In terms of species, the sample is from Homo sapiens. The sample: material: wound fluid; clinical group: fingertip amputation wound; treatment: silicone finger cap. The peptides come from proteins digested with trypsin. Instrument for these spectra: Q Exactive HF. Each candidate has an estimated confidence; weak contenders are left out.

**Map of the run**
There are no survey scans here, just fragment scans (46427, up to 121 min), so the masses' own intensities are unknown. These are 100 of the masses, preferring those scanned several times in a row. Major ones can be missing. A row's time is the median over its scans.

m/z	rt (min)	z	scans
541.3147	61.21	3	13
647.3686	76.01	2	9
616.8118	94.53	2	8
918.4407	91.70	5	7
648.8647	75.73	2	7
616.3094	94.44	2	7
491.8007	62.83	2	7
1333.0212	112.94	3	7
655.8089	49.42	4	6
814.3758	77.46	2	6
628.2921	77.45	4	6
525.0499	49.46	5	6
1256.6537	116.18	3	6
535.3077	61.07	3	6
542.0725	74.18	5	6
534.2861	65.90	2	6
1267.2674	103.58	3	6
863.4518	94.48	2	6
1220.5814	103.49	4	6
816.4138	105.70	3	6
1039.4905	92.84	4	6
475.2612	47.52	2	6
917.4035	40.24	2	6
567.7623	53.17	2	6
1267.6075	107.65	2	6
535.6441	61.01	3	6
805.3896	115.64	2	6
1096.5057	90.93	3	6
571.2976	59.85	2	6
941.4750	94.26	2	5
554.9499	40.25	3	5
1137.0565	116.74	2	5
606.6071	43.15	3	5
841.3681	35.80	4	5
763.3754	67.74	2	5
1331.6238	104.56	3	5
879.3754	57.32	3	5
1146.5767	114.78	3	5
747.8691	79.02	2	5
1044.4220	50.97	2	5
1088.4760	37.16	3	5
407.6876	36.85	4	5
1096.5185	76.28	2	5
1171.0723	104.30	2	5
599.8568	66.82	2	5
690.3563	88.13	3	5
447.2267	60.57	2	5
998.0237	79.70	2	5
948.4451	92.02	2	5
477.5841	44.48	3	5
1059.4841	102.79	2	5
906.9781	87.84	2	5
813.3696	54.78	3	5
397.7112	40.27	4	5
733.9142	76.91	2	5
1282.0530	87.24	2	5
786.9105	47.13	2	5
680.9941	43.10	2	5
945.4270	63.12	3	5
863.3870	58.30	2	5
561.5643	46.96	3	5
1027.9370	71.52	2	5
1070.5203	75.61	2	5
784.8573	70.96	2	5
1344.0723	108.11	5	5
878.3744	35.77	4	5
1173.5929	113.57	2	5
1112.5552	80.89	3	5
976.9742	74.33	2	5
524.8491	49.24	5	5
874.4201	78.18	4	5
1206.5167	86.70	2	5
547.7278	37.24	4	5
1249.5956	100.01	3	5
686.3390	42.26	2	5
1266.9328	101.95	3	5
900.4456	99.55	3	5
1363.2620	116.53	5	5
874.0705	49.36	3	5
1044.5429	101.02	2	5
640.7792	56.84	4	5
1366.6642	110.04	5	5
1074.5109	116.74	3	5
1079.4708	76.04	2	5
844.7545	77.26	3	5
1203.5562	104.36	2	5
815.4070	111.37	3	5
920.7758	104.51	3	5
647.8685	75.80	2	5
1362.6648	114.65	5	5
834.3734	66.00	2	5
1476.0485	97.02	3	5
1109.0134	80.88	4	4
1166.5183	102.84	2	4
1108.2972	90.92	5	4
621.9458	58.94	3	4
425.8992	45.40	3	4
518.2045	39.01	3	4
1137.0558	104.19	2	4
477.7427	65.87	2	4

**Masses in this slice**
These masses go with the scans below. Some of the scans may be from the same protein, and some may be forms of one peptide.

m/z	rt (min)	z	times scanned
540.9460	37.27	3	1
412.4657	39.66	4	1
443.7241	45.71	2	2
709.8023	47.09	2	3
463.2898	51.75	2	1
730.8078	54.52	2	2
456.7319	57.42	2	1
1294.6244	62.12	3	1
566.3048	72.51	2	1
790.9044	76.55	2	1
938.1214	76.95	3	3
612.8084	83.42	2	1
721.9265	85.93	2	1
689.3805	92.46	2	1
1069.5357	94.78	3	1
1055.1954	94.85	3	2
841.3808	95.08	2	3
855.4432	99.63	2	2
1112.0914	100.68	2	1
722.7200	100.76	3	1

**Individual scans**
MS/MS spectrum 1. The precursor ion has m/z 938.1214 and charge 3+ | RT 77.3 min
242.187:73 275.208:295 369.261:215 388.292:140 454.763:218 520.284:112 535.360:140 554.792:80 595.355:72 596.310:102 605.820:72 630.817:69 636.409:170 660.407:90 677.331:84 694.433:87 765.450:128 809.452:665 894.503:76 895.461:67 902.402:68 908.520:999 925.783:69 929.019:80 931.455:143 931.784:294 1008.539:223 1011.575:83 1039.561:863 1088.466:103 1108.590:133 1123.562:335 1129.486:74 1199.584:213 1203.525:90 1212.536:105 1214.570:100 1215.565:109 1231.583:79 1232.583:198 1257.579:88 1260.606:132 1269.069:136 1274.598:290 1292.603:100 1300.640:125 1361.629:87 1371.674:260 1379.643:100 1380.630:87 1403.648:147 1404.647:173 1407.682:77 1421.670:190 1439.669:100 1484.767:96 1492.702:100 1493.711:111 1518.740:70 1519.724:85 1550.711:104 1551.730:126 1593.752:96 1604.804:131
Assignments:
- 1493.711: y_15
- 902.402: y_17++ +YF
- 1008.539: b_9
- 931.455: b_18++
- 1404.647: y_14-H2O
- 1300.640: b_11-H2O
- 1371.674: b_12-H2O
- 931.784: precursor-H2O+++
Candidate: TVSAKYAMRYFATVGGSASETN(deam)IEEK as its M+1 isotope - 40%; alternatively TVSAKYAMRYFATVGGSASETNIEEK as its M+2 isotope - 10%; alternatively anything else - 50%

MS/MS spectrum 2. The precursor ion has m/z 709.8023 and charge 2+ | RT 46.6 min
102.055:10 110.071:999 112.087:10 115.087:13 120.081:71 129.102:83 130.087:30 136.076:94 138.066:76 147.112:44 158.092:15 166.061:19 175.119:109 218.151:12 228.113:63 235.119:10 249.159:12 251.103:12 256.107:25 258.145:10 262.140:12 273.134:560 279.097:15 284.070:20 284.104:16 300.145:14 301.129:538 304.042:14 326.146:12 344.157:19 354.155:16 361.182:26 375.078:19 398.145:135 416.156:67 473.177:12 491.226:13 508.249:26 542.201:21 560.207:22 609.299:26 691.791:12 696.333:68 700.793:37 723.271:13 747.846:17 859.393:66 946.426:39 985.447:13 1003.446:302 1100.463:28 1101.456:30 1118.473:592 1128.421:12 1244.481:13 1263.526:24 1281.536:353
Assignments:
- 175.119: y_1 +R
- 361.182: y_3 +GE
- 508.249: y_4 +F
- 609.299: y_5 +T
- 696.333: y_6 +S
- 859.393: y_7 +Y
- 946.426: y_8 +S
- 1003.446: y_9 +G
- 1118.473: y_10 +D
- 1281.536: y_11 +Y
- 301.129: b_2 +HY
- 416.156: b_3 +D
- 473.177: b_4 +G
- 560.207: b_5 +S
- 723.271: b_6 +Y
- 1244.481: b_11
- 158.092: y_1-NH3
- 344.157: y_3-NH3
- 491.226: y_4-NH3
- 1100.463: y_10-H2O
- 1101.456: y_10-NH3
- 1263.526: y_11-H2O
- 398.145: b_3-H2O
- 542.201: b_5-H2O
- 273.134: a_2
- 700.793: precursor-H2O++
- 251.103: int(SY)
- 279.097: int(YD)
- 102.055: imm E
- 110.071: imm H
- 112.087: imm R-NH3
- 120.081: imm F
- 136.076: imm Y
Candidate: HYDGSYSTFGER - 99%

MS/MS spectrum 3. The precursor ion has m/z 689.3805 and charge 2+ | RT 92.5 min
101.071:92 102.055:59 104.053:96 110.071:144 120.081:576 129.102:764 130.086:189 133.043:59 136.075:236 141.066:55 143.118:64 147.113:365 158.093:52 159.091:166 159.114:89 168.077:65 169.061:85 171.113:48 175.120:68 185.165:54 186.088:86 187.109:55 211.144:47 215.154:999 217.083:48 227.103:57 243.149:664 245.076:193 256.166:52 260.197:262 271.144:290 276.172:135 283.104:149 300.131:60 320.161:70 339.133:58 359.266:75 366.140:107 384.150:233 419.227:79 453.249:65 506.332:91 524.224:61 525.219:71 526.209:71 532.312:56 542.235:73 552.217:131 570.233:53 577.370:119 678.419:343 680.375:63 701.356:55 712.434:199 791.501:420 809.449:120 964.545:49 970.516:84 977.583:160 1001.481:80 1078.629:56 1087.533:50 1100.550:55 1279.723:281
Assignments:
- 147.113: y_1 +K
- 260.197: y_2 +L
- 359.266: y_3 +V
- 506.332: y_4 +F
- 577.370: y_5 +A
- 678.419: y_6 +T
- 791.501: y_7 +L
- 977.583: y_8 +W
- 1078.629: y_9 +T
- 186.088: b_2 +QG
- 300.131: b_3 +N
- 129.102: y_1-H2O
- 130.086: y_1-NH3
- 168.077: b_2-H2O
- 169.061: b_2-NH3
- 283.104: b_3-NH3
- 384.150: b_4-NH3
- 570.233: b_5-NH3
- 1001.481: b_9-H2O
- 1100.550: b_10-H2O
- 101.071: a_1
- 158.093: a_2
- 680.375: precursor-H2O++
- 320.161: int(TAF)
- 419.227: int(TAFV)
- 120.081: imm F
- 159.091: imm W
Candidate: QGNTWLTAFVLK - 99%

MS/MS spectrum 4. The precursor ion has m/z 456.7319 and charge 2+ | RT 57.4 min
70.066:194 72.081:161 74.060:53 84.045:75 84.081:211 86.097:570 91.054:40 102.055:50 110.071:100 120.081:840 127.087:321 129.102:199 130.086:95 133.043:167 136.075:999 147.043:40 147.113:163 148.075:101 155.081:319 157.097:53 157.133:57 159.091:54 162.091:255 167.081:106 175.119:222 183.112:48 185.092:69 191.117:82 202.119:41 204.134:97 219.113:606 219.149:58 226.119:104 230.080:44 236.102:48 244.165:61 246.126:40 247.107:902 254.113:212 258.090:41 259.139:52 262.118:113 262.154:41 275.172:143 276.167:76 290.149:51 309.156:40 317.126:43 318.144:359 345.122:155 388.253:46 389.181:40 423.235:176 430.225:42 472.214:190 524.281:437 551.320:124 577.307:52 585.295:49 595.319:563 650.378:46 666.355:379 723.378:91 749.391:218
Assignments:
- 175.119: y_1 +R
- 276.167: y_2 +T
- 423.235: y_3 +F
- 524.281: y_4 +T
- 595.319: y_5 +A
- 666.355: y_6 +A
- 723.378: y_7 +G
- 247.107: b_2 +(+26)-YG
- 318.144: b_3 +A
- 389.181: b_4 +A
- 259.139: y_2-NH3
- 577.307: y_5-H2O
- 472.214: b_5-H2O
- 162.091: a_1
- 219.113: a_2
- 290.149: a_3
- 74.060: imm T
- 120.081: imm F
- 136.075: imm Y
Candidate: (+26)-YGAATFTR - 85%; alternatively anything else - 15%

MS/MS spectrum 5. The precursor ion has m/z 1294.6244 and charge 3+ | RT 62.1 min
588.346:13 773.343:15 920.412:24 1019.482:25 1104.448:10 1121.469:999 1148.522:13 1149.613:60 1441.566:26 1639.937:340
Assignments:
- 1104.448: b_11-H2O
Candidate: DPSEYVAN(deam)SASALFSQDISVKMASDFLM(ox)KLSAANQK as its M+1 isotope - 30%; alternatively DPSEYVANSASALFSQDISVKMASDFLM(ox)KLSAAN(deam)QK as its M+1 isotope - 15%; alternatively anything else - 55%

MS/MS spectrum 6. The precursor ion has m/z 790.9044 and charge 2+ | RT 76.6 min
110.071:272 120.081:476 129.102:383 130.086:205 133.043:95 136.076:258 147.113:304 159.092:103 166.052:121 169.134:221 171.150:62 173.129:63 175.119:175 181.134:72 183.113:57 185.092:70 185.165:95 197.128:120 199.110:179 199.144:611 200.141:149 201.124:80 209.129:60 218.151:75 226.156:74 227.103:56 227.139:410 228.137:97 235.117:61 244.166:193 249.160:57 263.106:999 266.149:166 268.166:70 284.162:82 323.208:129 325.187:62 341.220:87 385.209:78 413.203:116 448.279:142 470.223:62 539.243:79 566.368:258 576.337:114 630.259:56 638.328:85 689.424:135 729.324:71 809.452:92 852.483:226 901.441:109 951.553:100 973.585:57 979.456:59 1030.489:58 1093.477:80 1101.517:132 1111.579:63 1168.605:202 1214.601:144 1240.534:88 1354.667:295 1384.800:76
Assignments:
- 147.113: y_1 +K
- 448.279: y_4 +TSL
- 576.337: y_5 +Q
- 689.424: y_6 +L
- 852.483: y_7 +Y
- 951.553: y_8 +V
- 1111.579: y_9 +C(cam)
- 1168.605: y_10 +G
- 1354.667: y_12 +GE
- 227.139: b_2 +(+26)-VT
- 284.162: b_3 +G
- 413.203: b_4 +E
- 470.223: b_5 +G
- 630.259: b_6 +C(cam)
- 729.324: b_7 +V
- 129.102: y_1-H2O
- 130.086: y_1-NH3
- 209.129: b_2-H2O
- 266.149: b_3-H2O
- 199.144: a_2
- 385.209: a_4
- 133.043: imm C(cam)
- 136.076: imm Y
Candidate: (+26)-VTGEGC(cam)VYLQTSLK - 85%; alternatively anything else - 15%

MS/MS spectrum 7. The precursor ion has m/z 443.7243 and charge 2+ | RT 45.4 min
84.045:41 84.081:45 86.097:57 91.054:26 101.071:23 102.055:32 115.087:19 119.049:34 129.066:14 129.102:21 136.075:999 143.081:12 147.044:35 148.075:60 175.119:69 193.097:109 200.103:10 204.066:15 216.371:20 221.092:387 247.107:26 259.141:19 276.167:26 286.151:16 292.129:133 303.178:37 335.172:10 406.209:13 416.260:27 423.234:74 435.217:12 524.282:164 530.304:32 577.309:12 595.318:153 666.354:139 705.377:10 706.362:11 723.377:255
Compared with scan 4, this peptide measures about 26.02 Da lighter. Recurring here: that scan's y_1, y_2, y_3, y_4, y_5, y_6 and y_7. Shifted by that mass: that scan's b_2 to 221.092, b_3 to 292.129.
Assignments:
- 175.119: y_1 +R
- 276.167: y_2 +T
- 423.234: y_3 +F
- 524.282: y_4 +T
- 595.318: y_5 +A
- 666.354: y_6 +A
- 723.377: y_7 +G
- 221.092: b_2 +YG
- 292.129: b_3 +A
- 259.141: y_2-NH3
- 406.209: y_3-NH3
- 577.309: y_5-H2O
- 193.097: a_2
- 101.071: int(GA-CO)
- 115.087: int(AA-CO)
- 129.066: int(GA)
- 143.081: int(AA)
- 200.103: int(GAA)
- 136.075: imm Y
Candidate: YGAATFTR - 99%

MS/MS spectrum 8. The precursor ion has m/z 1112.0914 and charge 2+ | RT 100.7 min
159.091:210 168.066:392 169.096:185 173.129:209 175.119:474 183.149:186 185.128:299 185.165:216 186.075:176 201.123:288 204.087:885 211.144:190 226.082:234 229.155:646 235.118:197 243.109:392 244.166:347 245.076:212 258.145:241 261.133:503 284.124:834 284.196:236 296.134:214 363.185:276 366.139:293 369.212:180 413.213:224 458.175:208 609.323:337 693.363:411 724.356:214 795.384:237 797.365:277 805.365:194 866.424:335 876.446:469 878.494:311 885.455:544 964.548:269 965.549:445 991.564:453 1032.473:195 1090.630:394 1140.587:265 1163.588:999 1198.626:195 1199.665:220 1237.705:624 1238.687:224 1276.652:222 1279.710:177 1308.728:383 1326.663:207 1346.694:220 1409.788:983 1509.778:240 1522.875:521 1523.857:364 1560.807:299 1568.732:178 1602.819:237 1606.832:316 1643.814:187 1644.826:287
Assignments:
- 175.119: y_1 +R
- 693.363: y_6
- 878.494: y_7 +K(cam)
- 991.564: y_8 +L
- 1090.630: y_9 +V
- 1237.705: y_10 +F
- 1308.728: y_11 +A
- 1409.788: y_12 +T
- 1522.875: y_13 +L
- 243.109: b_2 +NQ
- 226.082: b_2-NH3
- 797.365: b_7-NH3
- 159.091: imm W
Candidate: NQGNTWLTAFVLK(cam)TFAQAR - 90%

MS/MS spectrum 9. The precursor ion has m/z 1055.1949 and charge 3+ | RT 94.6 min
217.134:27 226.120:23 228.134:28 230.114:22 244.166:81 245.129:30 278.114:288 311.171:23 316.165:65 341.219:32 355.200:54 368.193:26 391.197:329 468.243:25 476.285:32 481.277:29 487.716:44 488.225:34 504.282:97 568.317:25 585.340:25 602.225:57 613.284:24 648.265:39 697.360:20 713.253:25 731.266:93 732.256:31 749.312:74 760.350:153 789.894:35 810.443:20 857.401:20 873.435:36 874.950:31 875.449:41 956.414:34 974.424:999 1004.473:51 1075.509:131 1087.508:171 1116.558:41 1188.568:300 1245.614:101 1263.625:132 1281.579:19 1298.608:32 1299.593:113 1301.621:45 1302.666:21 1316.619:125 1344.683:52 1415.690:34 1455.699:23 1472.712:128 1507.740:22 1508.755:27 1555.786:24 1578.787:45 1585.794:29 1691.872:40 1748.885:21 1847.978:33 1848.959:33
Assignments:
- 244.166: y_2 +PK
- 648.265: y_5 +C(cam)DE
- 749.312: y_6 +T
- 974.424: y_8 +PQ
- 487.716: y_8++
- 1087.508: y_9 +L
- 1188.568: y_10 +T
- 1316.619: y_11 +Q
- 1415.690: y_12 +V
- 1472.712: y_13 +G
- 1585.794: y_14 +L
- 278.114: b_2 +YN
- 391.197: b_3 +I
- 504.282: b_4 +L
- 1116.558: b_9
- 1263.625: b_10 +F
- 1507.740: b_12 +PF
- 1578.787: b_13 +A
- 789.894: b_13++
- 1691.872: b_14 +L
- 1748.885: b_15 +G
- 874.950: b_15++
- 1847.978: b_16 +V
- 355.200: y_3-H2O
- 956.414: y_8-H2O
- 1298.608: y_11-H2O
- 1299.593: y_11-NH3
- 1245.614: b_10-H2O
- 476.285: a_4
- 217.134: int(FP-CO)
- 226.120: int(PQ)
- 228.134: int(NI)
- 230.114: int(QT)
- 245.129: int(FP)
- 316.165: int(PFA)
- 341.219: int(NIL)
- 585.340: int(PFALGV)
- 602.225: int(PQTC(cam)D)
- 613.284: int(PEKEE)
- 731.266: int(PQTC(cam)DE)
- 760.350: int(PEKEEF)
- 875.449: b_15++ isotope
- 1508.755: b_12 isotope
Candidate: YNILPEKEEFPFALGVQTLPQTC(cam)DEPK - 99%

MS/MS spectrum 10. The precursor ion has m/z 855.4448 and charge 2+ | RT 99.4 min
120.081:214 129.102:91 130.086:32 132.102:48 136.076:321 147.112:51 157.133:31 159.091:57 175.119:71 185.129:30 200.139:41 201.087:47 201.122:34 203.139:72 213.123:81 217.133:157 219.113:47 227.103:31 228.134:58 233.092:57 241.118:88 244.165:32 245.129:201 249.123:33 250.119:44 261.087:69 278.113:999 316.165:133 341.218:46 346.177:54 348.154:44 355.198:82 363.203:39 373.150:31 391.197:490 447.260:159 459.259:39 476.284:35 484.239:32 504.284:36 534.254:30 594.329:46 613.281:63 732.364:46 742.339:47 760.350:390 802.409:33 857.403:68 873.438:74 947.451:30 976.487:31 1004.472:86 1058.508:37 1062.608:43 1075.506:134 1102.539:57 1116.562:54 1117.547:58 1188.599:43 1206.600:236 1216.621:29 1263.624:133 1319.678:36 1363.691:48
Compared with scan 9, this peptide measures about 1453.69 Da lighter. The peaks in common include scan 9's b_2, b_3, b_4, b_9 and b_10. Moved by the same mass: that scan's y_14 to 132.102 (y_1 here).
Assignments:
- 132.102: y_1 +L
- 203.139: y_2 +A
- 447.260: y_4 +PF
- 594.329: y_5 +F
- 1206.600: y_10
- 1319.678: y_11 +L
- 278.113: b_2 +YN
- 391.197: b_3 +I
- 504.284: b_4 +L
- 1116.562: b_9
- 1263.624: b_10 +F
- 185.129: y_2-H2O
- 1188.599: y_10-H2O
- 261.087: b_2-NH3
- 250.119: a_2
- 363.203: a_3
- 476.284: a_4
- 200.139: int(NI-CO)
- 217.133: int(FP-CO)
- 219.113: int(FA)
- 227.103: int(PE)
- 228.134: int(NI)
- 245.129: int(FP)
- 316.165: int(PFA)
- 341.218: int(NIL)
- 355.198: int(PEK)
- 484.239: int(PEKE)
- 534.254: int(KEEF)
- 613.281: int(PEKEE)
- 760.350: int(PEKEEF)
- 120.081: imm F
- 136.076: imm Y
Candidate: YNILPEKEEFPFAL - 99%

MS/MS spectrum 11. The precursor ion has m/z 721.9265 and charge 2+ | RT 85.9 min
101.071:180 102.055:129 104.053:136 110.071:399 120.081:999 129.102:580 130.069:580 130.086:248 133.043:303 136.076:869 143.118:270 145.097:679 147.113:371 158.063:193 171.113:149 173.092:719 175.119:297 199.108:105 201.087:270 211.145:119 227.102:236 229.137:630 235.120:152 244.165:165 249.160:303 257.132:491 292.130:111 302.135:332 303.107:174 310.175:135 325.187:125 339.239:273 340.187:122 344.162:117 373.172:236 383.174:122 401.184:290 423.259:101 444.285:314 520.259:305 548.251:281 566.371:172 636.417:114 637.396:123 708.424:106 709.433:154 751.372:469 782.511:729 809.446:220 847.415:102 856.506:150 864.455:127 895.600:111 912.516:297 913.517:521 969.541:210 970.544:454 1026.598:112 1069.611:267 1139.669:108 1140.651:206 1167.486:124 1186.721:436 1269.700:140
Assignments:
- 147.113: y_1 +K
- 444.285: y_4 +PTV
- 782.511: y_7 +PLK
- 895.600: y_8 +I
- 1186.721: y_11 +SGF
- 158.063: b_1 +(+26)-M
- 257.132: b_2 +V
- 344.162: b_3 +S
- 401.184: b_4 +G
- 548.251: b_5 +F
- 129.102: y_1-H2O
- 130.086: y_1-NH3
- 383.174: b_4-H2O
- 130.069: a_1
- 229.137: a_2
- 520.259: a_5
- 292.130: int(SGF)
- 339.239: int(PLK)
- 104.053: imm M
- 120.081: imm F
Candidate: (+26)-MVSGFIPLKPTVK - 80%; alternatively anything else - 20%

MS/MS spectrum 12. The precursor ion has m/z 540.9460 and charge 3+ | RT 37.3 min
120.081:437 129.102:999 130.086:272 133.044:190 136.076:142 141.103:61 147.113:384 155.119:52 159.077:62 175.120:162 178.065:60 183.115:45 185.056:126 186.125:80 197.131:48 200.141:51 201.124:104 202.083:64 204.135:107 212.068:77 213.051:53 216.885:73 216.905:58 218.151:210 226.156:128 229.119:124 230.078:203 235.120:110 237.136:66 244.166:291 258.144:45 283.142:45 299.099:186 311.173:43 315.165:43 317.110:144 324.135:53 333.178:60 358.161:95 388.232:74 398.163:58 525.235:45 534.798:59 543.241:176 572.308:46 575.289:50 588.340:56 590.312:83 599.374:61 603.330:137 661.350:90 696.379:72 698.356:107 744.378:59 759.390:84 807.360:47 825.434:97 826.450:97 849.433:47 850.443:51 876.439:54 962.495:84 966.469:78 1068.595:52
Assignments:
- 147.113: y_1 +K
- 244.166: y_2 +P
- 1068.595: y_8
- 534.798: y_8++
- 603.330: y_9++ +H
- 696.379: y_11++ +SV
- 230.078: b_2 +DN
- 317.110: b_3 +S
- 129.102: y_1-H2O
- 130.086: y_1-NH3
- 226.156: y_2-H2O
- 212.068: b_2-H2O
- 213.051: b_2-NH3
- 299.099: b_3-H2O
- 398.163: b_4-H2O
- 202.083: a_2
Candidate: DNSVHWERPQKPK - 99%

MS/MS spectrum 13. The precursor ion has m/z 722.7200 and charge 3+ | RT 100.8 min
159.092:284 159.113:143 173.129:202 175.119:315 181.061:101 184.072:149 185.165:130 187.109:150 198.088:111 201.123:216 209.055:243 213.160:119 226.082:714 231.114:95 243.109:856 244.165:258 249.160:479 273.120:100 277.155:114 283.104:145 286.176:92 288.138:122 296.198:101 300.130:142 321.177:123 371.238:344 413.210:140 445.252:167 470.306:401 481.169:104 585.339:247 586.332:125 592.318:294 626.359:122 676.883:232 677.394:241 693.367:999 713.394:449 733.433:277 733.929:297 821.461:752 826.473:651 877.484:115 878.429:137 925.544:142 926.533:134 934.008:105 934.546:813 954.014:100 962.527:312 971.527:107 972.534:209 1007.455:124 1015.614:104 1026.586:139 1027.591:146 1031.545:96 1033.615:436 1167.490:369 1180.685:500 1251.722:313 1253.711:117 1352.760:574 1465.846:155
Relative to scan 8, this peptide measures about 57.03 Da lighter. The peaks in common include scan 8's b_2, y_1 and y_6. Moved by the same mass: scan 8's y_7 to 821.461, y_8 to 934.546, y_9 to 1033.615, y_10 to 1180.685, y_11 to 1251.722.
Assignments:
- 175.119: y_1 +R
- 445.252: y_4 +AQA
- 592.318: y_5 +F
- 693.367: y_6 +T
- 821.461: y_7 +K
- 934.546: y_8 +L
- 1033.615: y_9 +V
- 1180.685: y_10 +F
- 1251.722: y_11 +A
- 626.359: y_11++
- 1352.760: y_12 +T
- 676.883: y_12++
- 1465.846: y_13 +L
- 733.433: y_13++
- 826.473: y_14++ +W
- 934.008: y_16++ +NT
- 962.527: y_17++ +G
- 243.109: b_2 +NQ
- 300.130: b_3 +G
- 1015.614: y_9-H2O
- 954.014: y_17-NH3++
- 226.082: b_2-NH3
- 283.104: b_3-NH3
- 185.165: int(VL-CO)
- 213.160: int(VL)
- 273.120: int(GNT)
- 286.176: int(LTA)
- 159.092: imm W
- 733.929: y_13++ isotope
Candidate: NQGNTWLTAFVLKTFAQAR - 99%

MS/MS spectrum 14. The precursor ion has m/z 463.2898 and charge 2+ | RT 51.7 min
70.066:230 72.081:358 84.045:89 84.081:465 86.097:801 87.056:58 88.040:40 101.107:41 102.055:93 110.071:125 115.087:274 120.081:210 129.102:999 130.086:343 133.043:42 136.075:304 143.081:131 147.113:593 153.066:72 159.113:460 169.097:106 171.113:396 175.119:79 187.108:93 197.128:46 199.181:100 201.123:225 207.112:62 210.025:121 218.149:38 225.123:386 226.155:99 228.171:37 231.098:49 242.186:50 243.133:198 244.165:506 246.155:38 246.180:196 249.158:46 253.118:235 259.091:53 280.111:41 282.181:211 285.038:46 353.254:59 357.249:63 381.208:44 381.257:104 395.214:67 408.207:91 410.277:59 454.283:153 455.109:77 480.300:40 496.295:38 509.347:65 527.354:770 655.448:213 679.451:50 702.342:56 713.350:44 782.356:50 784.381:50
Assignments:
- 147.113: y_1 +K
- 246.180: y_2 +V
- 527.354: y_5 +PAI
- 655.448: y_6 +K
- 129.102: y_1-H2O
- 130.086: y_1-NH3
- 228.171: y_2-H2O
- 253.118: b_2-H2O
- 381.208: b_3-H2O
- 243.133: a_2
- 454.283: precursor-H2O++
- 282.181: int(PAI)
- 410.277: int(LKPA)
- 70.066: imm P
- 72.081: imm V
- 84.081: imm K-NH3
- 86.097: imm L/I
- 88.040: imm D
- 101.107: imm K
Candidate: (ac)-DLKPAIVK - 45%; alternatively DLK(ac)PAIVK - 30%; alternatively anything else - 25%

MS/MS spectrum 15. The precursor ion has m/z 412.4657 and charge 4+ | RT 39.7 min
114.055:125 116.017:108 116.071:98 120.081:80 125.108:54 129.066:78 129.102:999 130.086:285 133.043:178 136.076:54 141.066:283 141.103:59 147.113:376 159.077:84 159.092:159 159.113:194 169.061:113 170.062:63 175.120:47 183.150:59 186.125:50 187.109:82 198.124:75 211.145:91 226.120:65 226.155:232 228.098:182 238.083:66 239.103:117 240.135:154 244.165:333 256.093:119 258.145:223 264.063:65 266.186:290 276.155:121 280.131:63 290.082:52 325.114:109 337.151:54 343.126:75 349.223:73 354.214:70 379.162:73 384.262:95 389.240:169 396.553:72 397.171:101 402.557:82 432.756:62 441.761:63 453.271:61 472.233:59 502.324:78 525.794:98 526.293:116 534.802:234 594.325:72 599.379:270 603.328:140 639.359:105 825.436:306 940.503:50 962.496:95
Against scan 12, this peptide measures about 26.02 Da heavier. Recurring here: that scan's y_1, y_2, y_8++ and y_9++. Shifted by that mass: that scan's b_2 to 256.093, b_3 to 343.126.
Assignments:
- 147.113: y_1 +K
- 244.165: y_2 +P
- 441.761: y_7++
- 534.802: y_8++ +W
- 603.328: y_9++ +H
- 402.557: y_9+++
- 256.093: b_2 +(+26)-DN
- 343.126: b_3 +S
- 129.102: y_1-H2O
- 130.086: y_1-NH3
- 226.155: y_2-H2O
- 432.756: y_7-H2O++
- 525.794: y_8-H2O++
- 526.293: y_8-NH3++
- 594.325: y_9-H2O++
- 238.083: b_2-H2O
- 325.114: b_3-H2O
- 114.055: a_1
- 228.098: a_2
- 354.214: int(PQK)
- 472.233: int(WER)
- 159.092: imm W
Candidate: (+26)-DNSVHWERPQKPK - 85%; alternatively anything else - 15%

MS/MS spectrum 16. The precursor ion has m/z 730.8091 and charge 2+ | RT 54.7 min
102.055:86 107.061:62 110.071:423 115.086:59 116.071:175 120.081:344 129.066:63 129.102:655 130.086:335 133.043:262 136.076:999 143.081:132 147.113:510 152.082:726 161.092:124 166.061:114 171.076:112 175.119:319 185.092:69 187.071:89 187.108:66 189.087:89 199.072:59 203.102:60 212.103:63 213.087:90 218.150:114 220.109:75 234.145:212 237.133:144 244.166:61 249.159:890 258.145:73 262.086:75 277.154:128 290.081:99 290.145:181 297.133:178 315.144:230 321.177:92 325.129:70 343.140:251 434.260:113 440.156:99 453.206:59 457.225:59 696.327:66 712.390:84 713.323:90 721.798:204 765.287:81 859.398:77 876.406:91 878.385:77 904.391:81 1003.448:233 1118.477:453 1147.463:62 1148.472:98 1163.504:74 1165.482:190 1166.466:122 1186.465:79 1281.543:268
Relative to scan 2, the neutral mass is about 42.01 Da heavier. Recurring here: scan 2's y_1, y_6, y_7, y_9, y_10 and y_11. Moved by the same mass: that scan's b_2 to 343.140, b_6 to 765.287.
Assignments:
- 175.119: y_1 +R
- 696.327: y_6
- 859.398: y_7 +Y
- 1003.448: y_9 +GS
- 1118.477: y_10 +D
- 1281.543: y_11 +Y
- 343.140: b_2 +(ac)-HY
- 765.287: b_6
- 325.129: b_2-H2O
- 440.156: b_3-H2O
- 152.082: a_1
- 315.144: a_2
- 721.798: precursor-H2O++
- 161.092: int(ST-CO)
- 171.076: int(ST-H2O)
- 187.071: int(GE)
- 189.087: int(ST)
- 102.055: imm E
- 110.071: imm H
- 120.081: imm F
- 136.076: imm Y
Candidate: (ac)-HYDGSYSTFGER - 80%; alternatively anything else - 20%

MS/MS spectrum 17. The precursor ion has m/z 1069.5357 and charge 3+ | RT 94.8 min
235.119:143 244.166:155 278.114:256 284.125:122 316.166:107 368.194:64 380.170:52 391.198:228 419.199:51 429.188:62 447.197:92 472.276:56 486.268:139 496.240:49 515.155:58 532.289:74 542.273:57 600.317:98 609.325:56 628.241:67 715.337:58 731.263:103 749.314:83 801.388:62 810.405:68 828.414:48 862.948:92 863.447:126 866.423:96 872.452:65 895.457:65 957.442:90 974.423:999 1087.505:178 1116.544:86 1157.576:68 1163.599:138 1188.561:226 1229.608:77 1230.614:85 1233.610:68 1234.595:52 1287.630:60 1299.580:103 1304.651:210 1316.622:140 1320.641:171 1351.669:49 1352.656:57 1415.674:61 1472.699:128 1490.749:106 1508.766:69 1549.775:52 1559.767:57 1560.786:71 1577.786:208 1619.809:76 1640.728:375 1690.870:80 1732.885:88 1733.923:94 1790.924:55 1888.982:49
Assignments: nothing assigned
Candidate: no confident match

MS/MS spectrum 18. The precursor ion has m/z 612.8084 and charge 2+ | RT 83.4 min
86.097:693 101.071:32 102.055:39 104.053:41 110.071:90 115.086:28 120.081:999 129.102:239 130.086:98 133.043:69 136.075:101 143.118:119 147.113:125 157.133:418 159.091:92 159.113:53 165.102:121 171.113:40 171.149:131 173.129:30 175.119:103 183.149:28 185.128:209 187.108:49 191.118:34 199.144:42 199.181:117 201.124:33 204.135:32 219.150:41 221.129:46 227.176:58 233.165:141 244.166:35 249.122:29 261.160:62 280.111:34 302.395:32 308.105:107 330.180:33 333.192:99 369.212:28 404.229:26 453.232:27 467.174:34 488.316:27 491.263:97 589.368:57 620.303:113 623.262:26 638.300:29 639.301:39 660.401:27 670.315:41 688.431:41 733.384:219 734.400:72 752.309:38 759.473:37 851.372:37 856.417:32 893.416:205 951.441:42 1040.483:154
Assignments:
- 147.113: y_1 +K
- 333.192: y_2 +W
- 404.229: y_3 +A
- 491.263: y_4 +S
- 620.303: y_5 +E
- 733.384: y_6 +L
- 893.416: y_7 +C(cam)
- 1040.483: y_8 +F
- 185.128: b_2 +AL
- 129.102: y_1-H2O
- 130.086: y_1-NH3
- 157.133: a_2
- 233.165: int(LF-CO)
- 261.160: int(LF)
- 280.111: int(FC(cam)-CO)
- 308.105: int(FC(cam))
- 86.097: imm L/I
- 102.055: imm E
- 120.081: imm F
- 133.043: imm C(cam)
- 159.091: imm W
Candidate: ALFC(cam)LESAWK - 99%

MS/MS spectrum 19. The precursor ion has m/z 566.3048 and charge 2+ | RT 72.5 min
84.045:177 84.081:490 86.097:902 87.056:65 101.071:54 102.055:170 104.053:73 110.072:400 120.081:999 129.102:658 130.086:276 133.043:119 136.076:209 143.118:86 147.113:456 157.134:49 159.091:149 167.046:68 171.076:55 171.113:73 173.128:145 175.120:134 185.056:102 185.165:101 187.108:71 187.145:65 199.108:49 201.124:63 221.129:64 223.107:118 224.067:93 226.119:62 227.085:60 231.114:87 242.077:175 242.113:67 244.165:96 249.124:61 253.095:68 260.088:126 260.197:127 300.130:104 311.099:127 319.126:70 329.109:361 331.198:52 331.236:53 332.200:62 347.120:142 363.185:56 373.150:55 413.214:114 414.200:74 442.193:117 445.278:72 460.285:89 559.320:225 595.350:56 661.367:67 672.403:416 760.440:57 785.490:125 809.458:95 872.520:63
Assignments:
- 147.113: y_1 +K
- 260.197: y_2 +I
- 331.236: y_3 +A
- 445.278: y_4 +N
- 559.320: y_5 +N
- 672.403: y_6 +L
- 785.490: y_7 +L
- 872.520: y_8 +S
- 260.088: b_3 +(fo)-SSG
- 347.120: b_4 +S
- 129.102: y_1-H2O
- 130.086: y_1-NH3
- 185.056: b_2-H2O
- 242.077: b_3-H2O
- 329.109: b_4-H2O
- 442.193: b_5-H2O
- 319.126: a_4
- 300.130: int(NNA)
- 413.214: int(LNNA)
- 84.081: imm K-NH3
- 86.097: imm L/I
- 87.056: imm N
Candidate: (fo)-SSGSLLNNAIK - 80%; alternatively anything else - 20%

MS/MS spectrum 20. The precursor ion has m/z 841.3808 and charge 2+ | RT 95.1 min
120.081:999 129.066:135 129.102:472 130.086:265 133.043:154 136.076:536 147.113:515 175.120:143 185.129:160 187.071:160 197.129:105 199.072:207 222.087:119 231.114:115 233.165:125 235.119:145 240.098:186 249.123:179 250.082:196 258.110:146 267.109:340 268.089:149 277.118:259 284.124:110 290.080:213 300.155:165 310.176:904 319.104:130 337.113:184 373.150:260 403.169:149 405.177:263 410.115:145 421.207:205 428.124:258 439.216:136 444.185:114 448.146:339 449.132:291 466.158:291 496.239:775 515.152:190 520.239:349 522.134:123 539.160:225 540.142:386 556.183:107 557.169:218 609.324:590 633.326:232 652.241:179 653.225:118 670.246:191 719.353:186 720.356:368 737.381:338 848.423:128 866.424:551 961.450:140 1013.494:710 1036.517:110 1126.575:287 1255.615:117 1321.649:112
Assignments: nothing assigned
Candidate: no peptide assigned

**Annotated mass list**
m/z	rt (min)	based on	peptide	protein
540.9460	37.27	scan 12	DNSVHWERPQKPK	A2M
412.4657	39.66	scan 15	(+26)-DNSVHWERPQKPK	A2M
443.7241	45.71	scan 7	YGAATFTR	A2M (or a close relative)
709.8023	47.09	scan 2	HYDGSYSTFGER	A2M
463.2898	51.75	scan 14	(ac)-DLKPAIVK (only a guess)	A2M (or a close relative), if the peptide is right
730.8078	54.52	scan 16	(ac)-HYDGSYSTFGER (uncertain)	A2M, if the peptide is right
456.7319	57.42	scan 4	(+26)-YGAATFTR	A2M (or a close relative)
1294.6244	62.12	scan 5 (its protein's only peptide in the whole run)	DPSEYVAN(deam)SASALFSQDISVKMASDFLM(ox)KLSAANQK as its M+1 isotope (only a guess)	ZNF827, if the peptide is right (rests on one peptide)
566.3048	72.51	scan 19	(fo)-SSGSLLNNAIK (uncertain)	A2M (or a close relative), if the peptide is right
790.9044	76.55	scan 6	(+26)-VTGEGC(cam)VYLQTSLK	A2M
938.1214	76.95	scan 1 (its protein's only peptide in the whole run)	TVSAKYAMRYFATVGGSASETN(deam)IEEK as its M+1 isotope (only a guess)	MYO5B, if the peptide is right (rests on one peptide)
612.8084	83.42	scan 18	ALFC(cam)LESAWK	A2M
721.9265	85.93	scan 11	(+26)-MVSGFIPLKPTVK (uncertain)	A2M (or a close relative), if the peptide is right
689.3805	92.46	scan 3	QGNTWLTAFVLK	A2M (or a close relative)
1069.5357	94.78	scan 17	unlabelled	-
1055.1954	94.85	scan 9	YNILPEKEEFPFALGVQTLPQTC(cam)DEPK	A2M
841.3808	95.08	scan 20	unlabelled	-
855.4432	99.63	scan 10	YNILPEKEEFPFAL	A2M
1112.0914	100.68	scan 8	NQGNTWLTAFVLK(cam)TFAQAR	A2M (or a close relative)
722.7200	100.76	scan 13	NQGNTWLTAFVLKTFAQAR	A2M (or a close relative)

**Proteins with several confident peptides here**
- Scans 2, 3, 4, 6, 7, 8, 9, 10, 12, 13, 15 and 18: 9 peptides of Alpha-2-macroglobulin (A2M, P01023). These scans cover residues 1020-1031, 1035-1053, 1124-1133, 1178-1190, 1264-1271 and 1316-1356 of its 1474 residues. 3 of the peptides could also come from a close relative. Scans 11, 14, 16 and 19 may belong here too.